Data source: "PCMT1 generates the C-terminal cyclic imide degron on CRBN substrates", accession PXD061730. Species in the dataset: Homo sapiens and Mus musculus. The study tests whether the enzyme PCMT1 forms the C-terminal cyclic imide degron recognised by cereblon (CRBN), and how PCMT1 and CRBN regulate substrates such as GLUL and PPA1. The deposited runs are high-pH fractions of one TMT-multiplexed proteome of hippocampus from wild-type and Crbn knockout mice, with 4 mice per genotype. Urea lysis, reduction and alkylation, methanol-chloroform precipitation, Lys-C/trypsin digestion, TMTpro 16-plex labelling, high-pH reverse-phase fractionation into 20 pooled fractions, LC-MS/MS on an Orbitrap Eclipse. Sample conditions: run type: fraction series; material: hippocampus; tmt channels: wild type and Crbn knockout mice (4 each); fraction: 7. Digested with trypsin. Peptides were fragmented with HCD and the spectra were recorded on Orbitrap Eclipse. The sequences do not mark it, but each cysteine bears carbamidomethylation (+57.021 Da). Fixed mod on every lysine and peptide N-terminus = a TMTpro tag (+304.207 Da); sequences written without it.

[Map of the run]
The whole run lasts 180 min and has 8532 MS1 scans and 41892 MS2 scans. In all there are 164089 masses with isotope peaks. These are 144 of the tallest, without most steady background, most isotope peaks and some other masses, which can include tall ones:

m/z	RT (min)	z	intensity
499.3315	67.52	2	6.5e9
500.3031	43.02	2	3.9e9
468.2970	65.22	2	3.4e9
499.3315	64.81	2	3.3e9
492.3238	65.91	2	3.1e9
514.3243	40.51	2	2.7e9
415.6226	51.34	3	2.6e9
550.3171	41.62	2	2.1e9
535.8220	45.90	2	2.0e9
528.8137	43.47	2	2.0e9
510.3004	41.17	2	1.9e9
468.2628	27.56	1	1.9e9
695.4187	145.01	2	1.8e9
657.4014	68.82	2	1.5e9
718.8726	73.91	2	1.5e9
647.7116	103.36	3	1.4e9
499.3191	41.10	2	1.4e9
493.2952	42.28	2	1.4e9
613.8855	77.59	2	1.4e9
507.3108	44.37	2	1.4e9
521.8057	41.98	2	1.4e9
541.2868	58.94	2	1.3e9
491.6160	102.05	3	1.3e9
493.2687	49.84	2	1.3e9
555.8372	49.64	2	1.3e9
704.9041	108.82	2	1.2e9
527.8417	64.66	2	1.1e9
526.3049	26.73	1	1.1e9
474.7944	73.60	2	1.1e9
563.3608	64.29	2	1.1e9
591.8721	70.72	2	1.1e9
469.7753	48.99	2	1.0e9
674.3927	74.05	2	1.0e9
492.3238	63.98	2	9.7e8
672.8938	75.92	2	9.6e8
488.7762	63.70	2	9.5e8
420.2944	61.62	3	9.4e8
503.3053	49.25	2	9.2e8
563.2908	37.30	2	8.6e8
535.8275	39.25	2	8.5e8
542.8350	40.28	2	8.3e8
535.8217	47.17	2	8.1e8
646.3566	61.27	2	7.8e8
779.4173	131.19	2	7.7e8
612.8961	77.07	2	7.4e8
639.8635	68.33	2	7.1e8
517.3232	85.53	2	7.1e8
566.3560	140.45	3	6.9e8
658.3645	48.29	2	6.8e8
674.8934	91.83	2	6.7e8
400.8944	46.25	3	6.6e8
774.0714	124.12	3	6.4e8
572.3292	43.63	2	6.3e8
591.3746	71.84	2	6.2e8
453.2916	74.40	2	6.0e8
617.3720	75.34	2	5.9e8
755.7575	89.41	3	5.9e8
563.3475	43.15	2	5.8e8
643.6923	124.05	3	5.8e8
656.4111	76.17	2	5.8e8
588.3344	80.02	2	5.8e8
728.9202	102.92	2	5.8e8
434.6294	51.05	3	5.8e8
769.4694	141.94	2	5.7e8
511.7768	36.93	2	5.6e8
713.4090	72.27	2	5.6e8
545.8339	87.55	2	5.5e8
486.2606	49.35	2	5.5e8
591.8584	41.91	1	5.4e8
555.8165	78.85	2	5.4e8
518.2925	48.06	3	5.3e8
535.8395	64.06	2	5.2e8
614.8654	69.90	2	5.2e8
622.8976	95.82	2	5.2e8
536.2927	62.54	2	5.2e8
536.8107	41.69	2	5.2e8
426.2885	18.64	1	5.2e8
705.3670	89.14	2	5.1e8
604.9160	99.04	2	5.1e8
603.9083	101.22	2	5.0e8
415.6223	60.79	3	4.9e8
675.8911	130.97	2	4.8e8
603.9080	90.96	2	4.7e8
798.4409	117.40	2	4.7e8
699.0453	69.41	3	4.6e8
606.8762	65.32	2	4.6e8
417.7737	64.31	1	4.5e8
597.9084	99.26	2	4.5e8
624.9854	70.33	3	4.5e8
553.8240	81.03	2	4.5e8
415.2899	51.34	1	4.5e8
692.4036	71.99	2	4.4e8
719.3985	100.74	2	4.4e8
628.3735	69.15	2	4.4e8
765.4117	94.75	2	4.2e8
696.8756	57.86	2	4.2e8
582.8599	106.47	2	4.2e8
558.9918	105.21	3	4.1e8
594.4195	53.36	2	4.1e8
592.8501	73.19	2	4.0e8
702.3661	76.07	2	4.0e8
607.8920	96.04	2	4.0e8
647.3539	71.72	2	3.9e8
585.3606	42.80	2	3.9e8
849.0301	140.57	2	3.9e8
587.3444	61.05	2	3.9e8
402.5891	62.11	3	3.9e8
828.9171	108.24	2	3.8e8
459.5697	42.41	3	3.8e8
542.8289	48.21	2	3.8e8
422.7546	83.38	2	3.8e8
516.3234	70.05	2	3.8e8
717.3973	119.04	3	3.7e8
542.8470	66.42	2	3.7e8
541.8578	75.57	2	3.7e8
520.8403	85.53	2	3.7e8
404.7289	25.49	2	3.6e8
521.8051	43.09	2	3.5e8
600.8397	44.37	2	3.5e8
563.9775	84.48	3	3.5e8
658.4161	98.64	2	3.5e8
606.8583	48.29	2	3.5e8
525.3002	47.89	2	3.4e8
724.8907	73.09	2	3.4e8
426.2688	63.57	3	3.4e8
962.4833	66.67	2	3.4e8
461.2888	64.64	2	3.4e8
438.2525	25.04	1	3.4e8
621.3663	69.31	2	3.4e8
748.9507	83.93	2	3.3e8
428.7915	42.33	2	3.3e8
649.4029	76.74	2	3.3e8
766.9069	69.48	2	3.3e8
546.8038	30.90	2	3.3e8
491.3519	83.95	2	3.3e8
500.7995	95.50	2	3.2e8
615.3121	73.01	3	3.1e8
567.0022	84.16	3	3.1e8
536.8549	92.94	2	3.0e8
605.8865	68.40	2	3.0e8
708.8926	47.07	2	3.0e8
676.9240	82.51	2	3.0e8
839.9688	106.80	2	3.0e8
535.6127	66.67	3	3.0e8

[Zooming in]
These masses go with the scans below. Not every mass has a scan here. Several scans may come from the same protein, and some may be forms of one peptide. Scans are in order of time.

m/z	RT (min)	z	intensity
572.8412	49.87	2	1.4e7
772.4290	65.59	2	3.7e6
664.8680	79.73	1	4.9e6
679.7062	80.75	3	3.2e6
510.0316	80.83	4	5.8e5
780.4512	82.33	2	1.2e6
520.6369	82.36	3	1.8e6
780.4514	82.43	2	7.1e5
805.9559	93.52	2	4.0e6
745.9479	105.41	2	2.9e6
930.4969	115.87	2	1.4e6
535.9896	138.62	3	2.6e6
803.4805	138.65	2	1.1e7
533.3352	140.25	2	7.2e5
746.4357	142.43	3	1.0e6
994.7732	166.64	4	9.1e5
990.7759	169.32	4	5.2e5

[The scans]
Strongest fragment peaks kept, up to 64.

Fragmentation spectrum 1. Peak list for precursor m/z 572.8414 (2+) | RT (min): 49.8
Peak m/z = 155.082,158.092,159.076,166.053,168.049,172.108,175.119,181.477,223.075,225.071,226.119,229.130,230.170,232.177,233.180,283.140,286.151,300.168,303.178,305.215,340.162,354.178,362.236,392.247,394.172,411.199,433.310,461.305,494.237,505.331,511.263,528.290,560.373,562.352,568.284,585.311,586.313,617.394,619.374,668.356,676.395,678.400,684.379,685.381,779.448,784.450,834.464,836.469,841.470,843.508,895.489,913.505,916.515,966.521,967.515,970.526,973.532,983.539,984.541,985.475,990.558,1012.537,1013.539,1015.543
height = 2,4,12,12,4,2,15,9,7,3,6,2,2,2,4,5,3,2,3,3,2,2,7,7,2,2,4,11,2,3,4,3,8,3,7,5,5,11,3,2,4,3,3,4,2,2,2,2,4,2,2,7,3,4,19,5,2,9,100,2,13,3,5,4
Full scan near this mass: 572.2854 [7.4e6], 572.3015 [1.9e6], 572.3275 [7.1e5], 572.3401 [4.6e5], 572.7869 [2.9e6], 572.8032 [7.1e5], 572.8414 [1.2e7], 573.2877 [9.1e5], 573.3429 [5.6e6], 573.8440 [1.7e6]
Best hit: GVVGPQGAR
P(correct): 0.99
Annotation:
| m/z | ion |
|---|---|
| 175.119 | y1 |
| 303.178 | y3 |
| 528.290 | y5 |
| 585.311 | y6 |
| 684.379 | y7 |
| 362.236 | b1 |
| 461.305 | b2 |
| 560.373 | b3 |
| 617.394 | b4 |
| 158.092 | y1-NH3 |
| 229.130 | y2-NH3 |
| 286.151 | y3-NH3 |
| 511.263 | y5-NH3 |
| 568.284 | y6-NH3 |
| 433.310 | a2 |
| 283.140 | int. GPQ |
| 340.162 | int. GPQG |
| 354.178 | int. PQGA |
| 305.215 | tag ion |

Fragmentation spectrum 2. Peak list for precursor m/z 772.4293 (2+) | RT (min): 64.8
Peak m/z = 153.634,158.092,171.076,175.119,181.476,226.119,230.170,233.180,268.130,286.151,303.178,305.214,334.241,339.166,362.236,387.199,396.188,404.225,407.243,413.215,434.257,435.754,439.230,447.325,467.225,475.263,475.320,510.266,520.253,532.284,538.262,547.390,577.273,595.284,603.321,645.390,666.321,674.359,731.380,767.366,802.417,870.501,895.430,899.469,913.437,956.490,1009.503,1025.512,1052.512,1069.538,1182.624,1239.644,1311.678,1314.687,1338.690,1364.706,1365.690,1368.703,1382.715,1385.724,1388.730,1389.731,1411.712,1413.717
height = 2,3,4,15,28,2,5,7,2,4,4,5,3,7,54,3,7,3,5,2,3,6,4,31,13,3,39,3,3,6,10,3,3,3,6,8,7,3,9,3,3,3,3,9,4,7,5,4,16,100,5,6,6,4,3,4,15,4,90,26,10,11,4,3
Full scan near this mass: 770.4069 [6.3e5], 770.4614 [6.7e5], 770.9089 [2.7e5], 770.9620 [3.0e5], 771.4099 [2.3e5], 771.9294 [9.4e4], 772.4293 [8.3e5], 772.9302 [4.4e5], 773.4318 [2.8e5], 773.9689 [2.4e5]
Best hit: GIP(+15.99)GPAGAAGATGAR
P(correct): 0.90
Annotation:
| m/z | ion |
|---|---|
| 175.119 | y1 |
| 303.178 | y3 |
| 404.225 | y4 |
| 475.263 | y5 |
| 532.284 | y6 |
| 603.321 | y7 |
| 674.359 | y8 |
| 731.380 | y9 |
| 802.417 | y10 |
| 899.469 | y11 |
| 956.490 | y12 |
| 1069.538 | y13 |
| 1182.624 | y14 |
| 362.236 | b1 |
| 475.320 | b2 |
| 645.390 | b4 |
| 870.501 | b7 |
| 158.092 | y1-NH3 |
| 286.151 | y3-NH3 |
| 387.199 | y4-NH3 |
| 1052.512 | y13-NH3 |
| 334.241 | a1 |
| 447.325 | a2 |
| 171.076 | int. P(+15.99)G |
| 226.119 | int. GPA |
| 268.130 | int. P(+15.99)GP |
| 339.166 | int. P(+15.99)GPA |
| 396.188 | int. P(+15.99)GPAG |
| 467.225 | int. P(+15.99)GPAGA |
| 305.214 | tag ion |

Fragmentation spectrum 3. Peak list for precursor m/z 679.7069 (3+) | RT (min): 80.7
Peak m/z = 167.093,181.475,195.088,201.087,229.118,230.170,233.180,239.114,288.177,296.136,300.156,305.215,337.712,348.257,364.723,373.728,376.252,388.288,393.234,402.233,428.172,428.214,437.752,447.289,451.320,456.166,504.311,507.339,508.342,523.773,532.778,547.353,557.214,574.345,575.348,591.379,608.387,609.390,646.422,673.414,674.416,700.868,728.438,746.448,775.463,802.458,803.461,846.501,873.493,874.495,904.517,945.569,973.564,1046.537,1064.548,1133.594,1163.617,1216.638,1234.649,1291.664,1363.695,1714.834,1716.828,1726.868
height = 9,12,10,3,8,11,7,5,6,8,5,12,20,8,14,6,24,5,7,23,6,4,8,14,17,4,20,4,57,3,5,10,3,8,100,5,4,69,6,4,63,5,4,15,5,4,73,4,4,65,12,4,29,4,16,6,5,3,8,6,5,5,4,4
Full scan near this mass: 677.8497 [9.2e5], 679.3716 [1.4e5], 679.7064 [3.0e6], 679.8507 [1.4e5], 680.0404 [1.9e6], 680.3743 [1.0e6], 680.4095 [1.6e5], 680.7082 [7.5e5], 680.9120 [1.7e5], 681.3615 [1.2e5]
Best hit: AAGAVEAVCTGHTGK
P(correct): 0.99
Annotation:
| m/z | ion |
|---|---|
| 451.320 | y1 |
| 508.342 | y2 |
| 609.390 | y3 |
| 746.448 | y4 |
| 373.728 | y4²⁺ |
| 904.517 | y6 |
| 1064.548 | y7 |
| 532.778 | y7²⁺ |
| 1163.617 | y8 |
| 1363.695 | y10 |
| 376.252 | b1 |
| 447.289 | b2 |
| 504.311 | b3 |
| 575.348 | b4 |
| 674.416 | b5 |
| 803.461 | b6 |
| 874.495 | b7 |
| 973.564 | b8 |
| 1133.594 | b9 |
| 1234.649 | b10 |
| 1291.664 | b11 |
| 591.379 | y3-H2O |
| 728.438 | y4-H2O |
| 364.723 | y4-H2O²⁺ |
| 393.234 | y5-H2O²⁺ |
| 1046.537 | y7-H2O |
| 523.773 | y7-H2O²⁺ |
| 1216.638 | b10-H2O |
| 348.257 | a1 |
| 547.353 | a4 |
| 646.422 | a5 |
| 775.463 | a6 |
| 846.501 | a7 |
| 945.569 | a8 |
| 167.093 | int. GH-CO |
| 195.088 | int. GH |
| 201.087 | int. EA |
| 229.118 | int. VE |
| 239.114 | int. HT |
| 296.136 | int. TGH |
| 300.156 | int. AVE |
| 456.166 | int. CTGH |
| 305.215 | tag ion |

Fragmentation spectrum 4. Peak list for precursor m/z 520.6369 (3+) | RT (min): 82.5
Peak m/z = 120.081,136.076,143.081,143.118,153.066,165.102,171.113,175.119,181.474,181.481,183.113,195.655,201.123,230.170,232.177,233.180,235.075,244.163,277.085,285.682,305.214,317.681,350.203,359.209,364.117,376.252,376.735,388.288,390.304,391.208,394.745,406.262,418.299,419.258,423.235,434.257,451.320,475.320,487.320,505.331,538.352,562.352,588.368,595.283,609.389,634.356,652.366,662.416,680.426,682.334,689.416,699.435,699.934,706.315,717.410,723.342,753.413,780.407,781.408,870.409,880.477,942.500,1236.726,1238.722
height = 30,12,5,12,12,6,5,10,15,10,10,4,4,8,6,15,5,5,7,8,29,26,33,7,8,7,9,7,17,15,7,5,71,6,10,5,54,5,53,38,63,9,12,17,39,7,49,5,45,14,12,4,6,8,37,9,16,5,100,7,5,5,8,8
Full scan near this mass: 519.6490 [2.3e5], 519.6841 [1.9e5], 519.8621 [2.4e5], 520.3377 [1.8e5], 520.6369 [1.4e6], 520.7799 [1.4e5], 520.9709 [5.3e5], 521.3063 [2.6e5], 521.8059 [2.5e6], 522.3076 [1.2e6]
Best hit: ISM(+15.99)EVAASK
P(correct): 0.99
Annotation:
| m/z | ion |
|---|---|
| 451.320 | y1 |
| 538.352 | y2 |
| 609.389 | y3 |
| 680.426 | y4 |
| 418.299 | b1 |
| 505.331 | b2 |
| 652.366 | b3 |
| 781.408 | b4 |
| 880.477 | b5 |
| 662.416 | y4-H2O |
| 487.320 | b2-H2O |
| 588.368 | b3-CH4SO |
| 634.356 | b3-H2O |
| 717.410 | b4-CH4SO |
| 390.304 | a1 |
| 753.413 | a4 |
| 143.081 | int. AA |
| 143.118 | int. VA-CO |
| 171.113 | int. VA |
| 235.075 | int. SM(+15.99) |
| 277.085 | int. M(+15.99)E |
| 364.117 | int. SM(+15.99)E |
| 305.214 | tag ion |

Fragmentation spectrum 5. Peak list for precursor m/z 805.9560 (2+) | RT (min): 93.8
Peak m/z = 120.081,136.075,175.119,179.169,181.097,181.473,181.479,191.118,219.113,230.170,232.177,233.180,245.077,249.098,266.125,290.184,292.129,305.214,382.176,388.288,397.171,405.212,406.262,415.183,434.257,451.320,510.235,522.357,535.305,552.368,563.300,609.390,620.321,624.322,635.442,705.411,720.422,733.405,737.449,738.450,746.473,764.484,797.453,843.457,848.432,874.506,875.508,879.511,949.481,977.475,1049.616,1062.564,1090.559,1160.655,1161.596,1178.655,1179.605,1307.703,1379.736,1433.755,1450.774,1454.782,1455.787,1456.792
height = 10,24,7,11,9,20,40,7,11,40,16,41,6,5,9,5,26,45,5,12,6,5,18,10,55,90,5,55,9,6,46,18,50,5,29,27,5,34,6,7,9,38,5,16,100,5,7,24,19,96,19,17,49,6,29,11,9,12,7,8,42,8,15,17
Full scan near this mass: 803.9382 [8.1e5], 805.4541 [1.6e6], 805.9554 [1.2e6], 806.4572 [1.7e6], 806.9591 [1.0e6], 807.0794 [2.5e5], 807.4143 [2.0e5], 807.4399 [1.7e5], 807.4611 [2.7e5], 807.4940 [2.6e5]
Best hit: not identified
Seems to contain ions of: EEGIDELAK, 2+, precursor 806.46. Ions: y1 451.320, y2 522.357, b2 563.300, b3 620.321, y3 635.442, b4 733.405, y4 764.484, b5 848.432, y5 879.511, b6 977.475, y7 1049.616, b7 1090.559, b8 1161.596, y8 1178.655

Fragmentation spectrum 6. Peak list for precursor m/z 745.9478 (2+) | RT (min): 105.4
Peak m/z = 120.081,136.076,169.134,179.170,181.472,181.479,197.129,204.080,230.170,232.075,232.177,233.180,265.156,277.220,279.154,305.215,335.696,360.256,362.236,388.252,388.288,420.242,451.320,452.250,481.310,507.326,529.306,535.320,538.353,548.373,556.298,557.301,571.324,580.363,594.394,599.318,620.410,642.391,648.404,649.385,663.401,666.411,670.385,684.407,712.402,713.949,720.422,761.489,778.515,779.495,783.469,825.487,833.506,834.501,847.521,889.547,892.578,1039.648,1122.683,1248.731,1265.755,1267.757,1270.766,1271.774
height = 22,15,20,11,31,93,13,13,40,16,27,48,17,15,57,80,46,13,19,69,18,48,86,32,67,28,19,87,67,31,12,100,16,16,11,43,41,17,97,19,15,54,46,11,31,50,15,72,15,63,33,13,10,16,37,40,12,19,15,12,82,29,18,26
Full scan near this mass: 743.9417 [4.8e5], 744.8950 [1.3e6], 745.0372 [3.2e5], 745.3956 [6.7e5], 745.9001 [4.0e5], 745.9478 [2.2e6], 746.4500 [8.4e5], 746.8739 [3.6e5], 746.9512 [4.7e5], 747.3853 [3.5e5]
Best hit: M(+15.99)FILQSK
P(correct): 0.70
Runners-up: M(+15.99)FLIQSK, probability 0.30
I/L variants: identical fragment masses.
Annotation (top candidate):
| m/z | ion |
|---|---|
| 451.320 | y1 |
| 538.353 | y2 |
| 666.411 | y3 |
| 779.495 | y4 |
| 892.578 | y5 |
| 1039.648 | y6 |
| 452.250 | b1 |
| 599.318 | b2 |
| 712.402 | b3 |
| 825.487 | b4 |
| 648.404 | y3-H2O |
| 649.385 | y3-NH3 |
| 761.489 | y4-H2O |
| 535.320 | b2-CH4SO |
| 889.547 | b5-CH4SO |
| 571.324 | a2 |
| 684.407 | a3 |
| 713.949 | prec-CH4SO²⁺ |
| 120.081 | F immonium |
| 305.215 | tag ion |

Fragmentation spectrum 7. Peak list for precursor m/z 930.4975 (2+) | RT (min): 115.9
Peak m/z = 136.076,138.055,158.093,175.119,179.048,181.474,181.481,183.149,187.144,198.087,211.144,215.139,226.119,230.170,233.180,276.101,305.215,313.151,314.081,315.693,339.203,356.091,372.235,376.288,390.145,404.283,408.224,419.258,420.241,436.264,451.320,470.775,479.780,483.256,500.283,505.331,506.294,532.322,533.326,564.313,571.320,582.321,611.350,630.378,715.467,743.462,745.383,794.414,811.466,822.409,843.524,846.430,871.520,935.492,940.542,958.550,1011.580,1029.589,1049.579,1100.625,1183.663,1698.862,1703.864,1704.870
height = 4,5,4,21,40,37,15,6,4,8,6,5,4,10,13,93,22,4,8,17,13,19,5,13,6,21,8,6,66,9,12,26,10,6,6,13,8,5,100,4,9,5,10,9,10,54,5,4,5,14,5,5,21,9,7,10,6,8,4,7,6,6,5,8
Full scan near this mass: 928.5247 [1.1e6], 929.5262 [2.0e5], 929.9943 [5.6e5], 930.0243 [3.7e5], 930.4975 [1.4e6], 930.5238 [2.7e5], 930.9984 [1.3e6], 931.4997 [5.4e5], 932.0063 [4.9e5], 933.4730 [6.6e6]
Best hit: DIPLQSAATLGVNPC
P(correct): 0.99
Annotation:
| m/z | ion |
|---|---|
| 179.048 | y1 |
| 276.101 | y2 |
| 390.145 | y3 |
| 420.241 | b1 |
| 533.326 | b2 |
| 630.378 | b3 |
| 743.462 | b4 |
| 871.520 | b5 |
| 958.550 | b6 |
| 1029.589 | b7 |
| 1100.625 | b8 |
| 940.542 | b6-H2O |
| 1011.580 | b7-H2O |
| 1183.663 | b9-H2O |
| 505.331 | a2 |
| 715.467 | a4 |
| 843.524 | a5 |
| 183.149 | int. IP-CO |
| 187.144 | int. TL-CO |
| 211.144 | int. IP |
| 215.139 | int. TL |
| 339.203 | int. PLQ |
| 305.215 | tag ion |

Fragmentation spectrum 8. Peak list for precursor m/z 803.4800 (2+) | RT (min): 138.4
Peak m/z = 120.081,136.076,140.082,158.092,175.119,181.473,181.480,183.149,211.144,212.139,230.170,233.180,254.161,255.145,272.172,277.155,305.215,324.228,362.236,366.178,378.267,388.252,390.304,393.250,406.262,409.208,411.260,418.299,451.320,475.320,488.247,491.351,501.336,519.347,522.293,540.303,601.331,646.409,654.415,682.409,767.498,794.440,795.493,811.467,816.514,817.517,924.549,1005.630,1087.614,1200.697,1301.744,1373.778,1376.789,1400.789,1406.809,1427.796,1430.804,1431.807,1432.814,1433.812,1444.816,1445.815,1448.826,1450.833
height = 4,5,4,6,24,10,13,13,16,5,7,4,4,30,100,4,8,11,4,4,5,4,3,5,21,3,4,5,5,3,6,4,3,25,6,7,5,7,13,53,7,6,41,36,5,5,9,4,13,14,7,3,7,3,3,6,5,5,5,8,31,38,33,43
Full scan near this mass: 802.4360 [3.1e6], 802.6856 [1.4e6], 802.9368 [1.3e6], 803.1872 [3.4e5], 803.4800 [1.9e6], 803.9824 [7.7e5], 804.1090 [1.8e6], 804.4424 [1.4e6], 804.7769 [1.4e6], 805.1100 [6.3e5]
Best hit: TLYIPILSEPR
P(correct): 0.99
Annotation:
| m/z | ion |
|---|---|
| 175.119 | y1 |
| 272.172 | y2 |
| 488.247 | y4 |
| 601.331 | y5 |
| 811.467 | y7 |
| 924.549 | y8 |
| 1087.614 | y9 |
| 1200.697 | y10 |
| 406.262 | b1 |
| 519.347 | b2 |
| 682.409 | b3 |
| 795.493 | b4 |
| 1005.630 | b6 |
| 158.092 | y1-NH3 |
| 254.161 | y2-H2O |
| 255.145 | y2-NH3 |
| 794.440 | y7-NH3 |
| 501.336 | b2-H2O |
| 378.267 | a1 |
| 491.351 | a2 |
| 654.415 | a3 |
| 767.498 | a4 |
| 183.149 | int. IP-CO |
| 211.144 | int. IP |
| 277.155 | int. LY |
| 324.228 | int. IPI |
| 411.260 | int. PILS |
| 540.303 | int. PILSE |
| 136.076 | Y immonium |
| 305.215 | tag ion |

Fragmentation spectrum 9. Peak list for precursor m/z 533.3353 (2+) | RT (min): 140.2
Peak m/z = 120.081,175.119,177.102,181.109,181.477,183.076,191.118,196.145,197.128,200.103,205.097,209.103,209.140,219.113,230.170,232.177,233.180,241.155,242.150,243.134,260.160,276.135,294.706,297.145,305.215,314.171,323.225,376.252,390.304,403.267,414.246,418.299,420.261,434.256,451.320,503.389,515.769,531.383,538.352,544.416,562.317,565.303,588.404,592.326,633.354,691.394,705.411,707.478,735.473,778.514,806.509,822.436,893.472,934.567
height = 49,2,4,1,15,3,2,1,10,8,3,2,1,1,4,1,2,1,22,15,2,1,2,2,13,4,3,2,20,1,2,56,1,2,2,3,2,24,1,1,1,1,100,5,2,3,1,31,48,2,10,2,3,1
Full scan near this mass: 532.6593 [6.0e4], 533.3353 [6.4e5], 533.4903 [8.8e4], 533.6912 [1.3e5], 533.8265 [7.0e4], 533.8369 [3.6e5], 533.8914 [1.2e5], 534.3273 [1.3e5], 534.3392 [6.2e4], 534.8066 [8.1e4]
Best hit: LIGFAQL
P(correct): 0.99
Annotation:
| m/z | ion |
|---|---|
| 260.160 | y2 |
| 418.299 | b1 |
| 531.383 | b2 |
| 588.404 | b3 |
| 735.473 | b4 |
| 806.509 | b5 |
| 934.567 | b6 |
| 242.150 | y2-H2O |
| 243.134 | y2-NH3 |
| 314.171 | y3-NH3 |
| 390.304 | a1 |
| 503.389 | a2 |
| 707.478 | a4 |
| 778.514 | a5 |
| 177.102 | int. GF-CO |
| 191.118 | int. FA-CO |
| 200.103 | int. AQ |
| 205.097 | int. GF |
| 219.113 | int. FA |
| 276.135 | int. GFA |
| 120.081 | F immonium |
| 305.215 | tag ion |

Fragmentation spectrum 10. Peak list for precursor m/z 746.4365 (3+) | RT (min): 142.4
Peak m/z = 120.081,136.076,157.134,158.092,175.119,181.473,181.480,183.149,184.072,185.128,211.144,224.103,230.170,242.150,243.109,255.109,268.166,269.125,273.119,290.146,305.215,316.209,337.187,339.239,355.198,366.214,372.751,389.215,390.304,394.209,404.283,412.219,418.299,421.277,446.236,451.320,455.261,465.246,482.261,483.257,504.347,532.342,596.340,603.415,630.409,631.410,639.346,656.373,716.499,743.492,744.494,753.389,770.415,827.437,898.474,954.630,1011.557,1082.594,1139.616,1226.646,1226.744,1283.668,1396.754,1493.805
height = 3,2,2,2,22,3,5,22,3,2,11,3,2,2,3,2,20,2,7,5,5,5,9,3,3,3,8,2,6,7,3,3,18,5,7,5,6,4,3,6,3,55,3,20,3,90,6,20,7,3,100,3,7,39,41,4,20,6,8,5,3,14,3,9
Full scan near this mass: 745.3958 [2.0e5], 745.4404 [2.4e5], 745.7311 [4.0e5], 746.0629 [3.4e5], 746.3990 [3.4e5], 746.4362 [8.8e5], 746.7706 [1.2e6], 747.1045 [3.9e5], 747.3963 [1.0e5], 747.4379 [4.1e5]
Best hit: INVLPLGSGAIAGNPLGVDR
P(correct): 0.99
Annotation:
| m/z | ion |
|---|---|
| 175.119 | y1 |
| 290.146 | y2 |
| 389.215 | y3 |
| 446.236 | y4 |
| 656.373 | y6 |
| 770.415 | y7 |
| 827.437 | y8 |
| 898.474 | y9 |
| 1011.557 | y10 |
| 1082.594 | y11 |
| 1139.616 | y12 |
| 1226.646 | y13 |
| 1283.668 | y14 |
| 1396.754 | y15 |
| 1493.805 | y16 |
| 418.299 | b1 |
| 532.342 | b2 |
| 631.410 | b3 |
| 744.494 | b4 |
| 954.630 | b6 |
| 1226.744 | b10 |
| 158.092 | y1-NH3 |
| 273.119 | y2-NH3 |
| 639.346 | y6-NH3 |
| 753.389 | y7-NH3 |
| 390.304 | a1 |
| 504.347 | a2 |
| 603.415 | a3 |
| 716.499 | a4 |
| 157.134 | int. AI-CO |
| 183.149 | int. LP-CO |
| 185.128 | int. AI |
| 211.144 | int. LP |
| 242.150 | int. GAI |
| 243.109 | int. AGN |
| 268.166 | int. PLG |
| 269.125 | int. GNP |
| 355.198 | int. PLGS |
| 412.219 | int. PLGSG |
| 482.261 | int. PLGVD |
| 483.257 | int. PLGSGA |
| 305.215 | tag ion |

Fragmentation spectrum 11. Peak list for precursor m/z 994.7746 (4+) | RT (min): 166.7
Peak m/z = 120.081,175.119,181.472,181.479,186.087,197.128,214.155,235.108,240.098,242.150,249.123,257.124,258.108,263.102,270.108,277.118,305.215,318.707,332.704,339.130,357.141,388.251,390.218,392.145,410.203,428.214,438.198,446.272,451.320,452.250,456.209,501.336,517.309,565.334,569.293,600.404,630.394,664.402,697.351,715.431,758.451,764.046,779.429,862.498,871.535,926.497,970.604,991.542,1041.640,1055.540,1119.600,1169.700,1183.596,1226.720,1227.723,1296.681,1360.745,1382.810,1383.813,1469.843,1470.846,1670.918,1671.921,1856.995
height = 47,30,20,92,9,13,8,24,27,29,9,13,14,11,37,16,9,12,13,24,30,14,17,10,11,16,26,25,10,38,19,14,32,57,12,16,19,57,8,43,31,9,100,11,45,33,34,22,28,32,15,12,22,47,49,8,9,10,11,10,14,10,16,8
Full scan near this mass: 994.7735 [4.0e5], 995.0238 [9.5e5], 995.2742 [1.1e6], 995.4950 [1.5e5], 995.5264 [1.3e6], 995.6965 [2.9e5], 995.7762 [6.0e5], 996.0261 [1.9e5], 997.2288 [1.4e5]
Best hit: M(+15.99)LVDFEQLQPGDSVIQNASNSGVGQAVIQIASALR
P(correct): 0.99
Annotation:
| m/z | ion |
|---|---|
| 175.119 | y1 |
| 446.272 | y4 |
| 517.309 | y5 |
| 630.394 | y6 |
| 758.451 | y7 |
| 871.535 | y8 |
| 970.604 | y9 |
| 1041.640 | y10 |
| 1169.700 | y11 |
| 1226.720 | y12 |
| 1382.810 | y14 |
| 1469.843 | y15 |
| 1670.918 | y17 |
| 452.250 | b1 |
| 565.334 | b2 |
| 664.402 | b3 |
| 779.429 | b4 |
| 926.497 | b5 |
| 1055.540 | b6 |
| 1183.596 | b7 |
| 1296.681 | b8 |
| 501.336 | b2-CH4SO |
| 600.404 | b3-CH4SO |
| 715.431 | b4-CH4SO |
| 862.498 | b5-CH4SO |
| 991.542 | b6-CH4SO |
| 1119.600 | b7-CH4SO |
| 1360.745 | b9-CH4SO |
| 186.087 | int. NA |
| 214.155 | int. QL-CO |
| 235.108 | int. DF-CO |
| 240.098 | int. EQ-H2O |
| 242.150 | int. QL |
| 249.123 | int. FE-CO |
| 257.124 | int. GQA |
| 258.108 | int. EQ |
| 263.102 | int. DF |
| 270.108 | int. PGD |
| 277.118 | int. FE |
| 357.141 | int. PGDS |
| 392.145 | int. DFE |
| 456.209 | int. PGDSV |
| 569.293 | int. PGDSVI |
| 120.081 | F immonium |
| 305.215 | tag ion |
| 1227.723 | y12 M+1 |
| 1383.813 | y14 M+1 |
| 1470.846 | y15 M+1 |
| 1671.921 | y17 M+1 |

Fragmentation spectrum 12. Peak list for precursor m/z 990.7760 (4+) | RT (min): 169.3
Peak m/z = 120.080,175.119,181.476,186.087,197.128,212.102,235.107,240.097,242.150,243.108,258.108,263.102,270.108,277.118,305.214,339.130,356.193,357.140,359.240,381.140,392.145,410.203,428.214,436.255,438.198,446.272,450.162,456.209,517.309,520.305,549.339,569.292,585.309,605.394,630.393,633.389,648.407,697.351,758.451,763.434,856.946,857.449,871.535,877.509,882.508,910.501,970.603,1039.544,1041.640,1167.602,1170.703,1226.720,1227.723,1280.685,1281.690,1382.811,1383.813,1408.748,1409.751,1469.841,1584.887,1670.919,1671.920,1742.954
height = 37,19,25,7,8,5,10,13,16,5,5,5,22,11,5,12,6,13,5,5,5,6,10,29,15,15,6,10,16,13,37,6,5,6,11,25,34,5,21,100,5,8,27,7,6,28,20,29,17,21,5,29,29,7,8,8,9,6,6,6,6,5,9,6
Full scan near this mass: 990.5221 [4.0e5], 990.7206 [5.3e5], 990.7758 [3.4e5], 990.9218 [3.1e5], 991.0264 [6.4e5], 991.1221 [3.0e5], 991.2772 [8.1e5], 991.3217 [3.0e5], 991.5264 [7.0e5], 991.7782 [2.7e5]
Relative to scan 11, the neutral mass is about 15.99 Da lighter. Shared peaks include that scan's y7, y8, y9, y10, y12, y14, y15 and y17. Shifted by that mass: that scan's b1 to 436.255, b2 to 549.339, b3 to 648.407, b4 to 763.434, b5 to 910.501.
Best hit: MLVDFEQLQPGDSVIQNASNSGVGQAVIQIASALR
P(correct): 0.99
Annotation:
| m/z | ion |
|---|---|
| 175.119 | y1 |
| 359.240 | y3 |
| 446.272 | y4 |
| 517.309 | y5 |
| 630.393 | y6 |
| 758.451 | y7 |
| 871.535 | y8 |
| 970.603 | y9 |
| 1041.640 | y10 |
| 1226.720 | y12 |
| 1382.811 | y14 |
| 1469.841 | y15 |
| 1670.919 | y17 |
| 436.255 | b1 |
| 549.339 | b2 |
| 648.407 | b3 |
| 763.434 | b4 |
| 910.501 | b5 |
| 1039.544 | b6 |
| 1167.602 | b7 |
| 1280.685 | b8 |
| 1408.748 | b9 |
| 882.508 | a5 |
| 186.087 | int. NA |
| 235.107 | int. DF-CO |
| 240.097 | int. EQ-H2O |
| 242.150 | int. QL |
| 243.108 | int. QN |
| 258.108 | int. EQ |
| 263.102 | int. DF |
| 270.108 | int. PGD |
| 277.118 | int. FE |
| 356.193 | int. IQN |
| 357.140 | int. PGDS |
| 392.145 | int. DFE |
| 456.209 | int. PGDSV |
| 569.292 | int. PGDSVI |
| 120.080 | F immonium |
| 305.214 | tag ion |
| 1227.723 | y12 M+1 |
| 1281.690 | b8 M+1 |
| 1383.813 | y14 M+1 |
| 1409.751 | b9 M+1 |
| 1671.920 | y17 M+1 |

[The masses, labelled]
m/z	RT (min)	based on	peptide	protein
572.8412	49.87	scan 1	GVVGPQGAR	Col1a2
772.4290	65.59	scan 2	GIP(+15.99)GPAGAAGATGAR	Col1a2
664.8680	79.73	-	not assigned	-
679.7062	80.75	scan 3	AAGAVEAVCTGHTGK	Ppp6r2
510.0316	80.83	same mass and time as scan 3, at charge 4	AAGAVEAVCTGHTGK	Ppp6r2
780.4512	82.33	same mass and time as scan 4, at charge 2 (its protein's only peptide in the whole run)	ISM(+15.99)EVAASK	Agpat3 (rests on one peptide)
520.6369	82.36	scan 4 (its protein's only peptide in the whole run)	ISM(+15.99)EVAASK	Agpat3 (rests on one peptide)
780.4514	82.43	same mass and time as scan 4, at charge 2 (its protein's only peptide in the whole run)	ISM(+15.99)EVAASK	Agpat3 (rests on one peptide)
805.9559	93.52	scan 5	not assigned	-
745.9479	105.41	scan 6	M(+15.99)FILQSK (I or L uncertain)	Pfdn1 (or a close relative)
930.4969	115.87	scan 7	DIPLQSAATLGVNPC	Mecr
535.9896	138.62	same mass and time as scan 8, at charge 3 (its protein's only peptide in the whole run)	TLYIPILSEPR	Lysmd1 (rests on one peptide)
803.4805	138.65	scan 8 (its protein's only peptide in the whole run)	TLYIPILSEPR	Lysmd1 (rests on one peptide)
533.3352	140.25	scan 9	LIGFAQL	Stk39 (or a close relative)
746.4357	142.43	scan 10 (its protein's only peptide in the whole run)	INVLPLGSGAIAGNPLGVDR	Asl (rests on one peptide)
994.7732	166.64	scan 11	M(+15.99)LVDFEQLQPGDSVIQNASNSGVGQAVIQIASALR	Mecr
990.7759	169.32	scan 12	MLVDFEQLQPGDSVIQNASNSGVGQAVIQIASALR	Mecr

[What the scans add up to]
- Scans 1 and 2: 2 peptides of Collagen alpha-2(I) chain (Col1a2, Q01149). These scans cover residues 163-171 and 334-348 of its 1372 residues.
- Scans 7, 11 and 12: 2 peptides of Enoyl-[acyl-carrier-protein] reductase, mitochondrial (Mecr, Q9DCS3). These scans cover residues 155-169 and 174-208 of its 373 residues.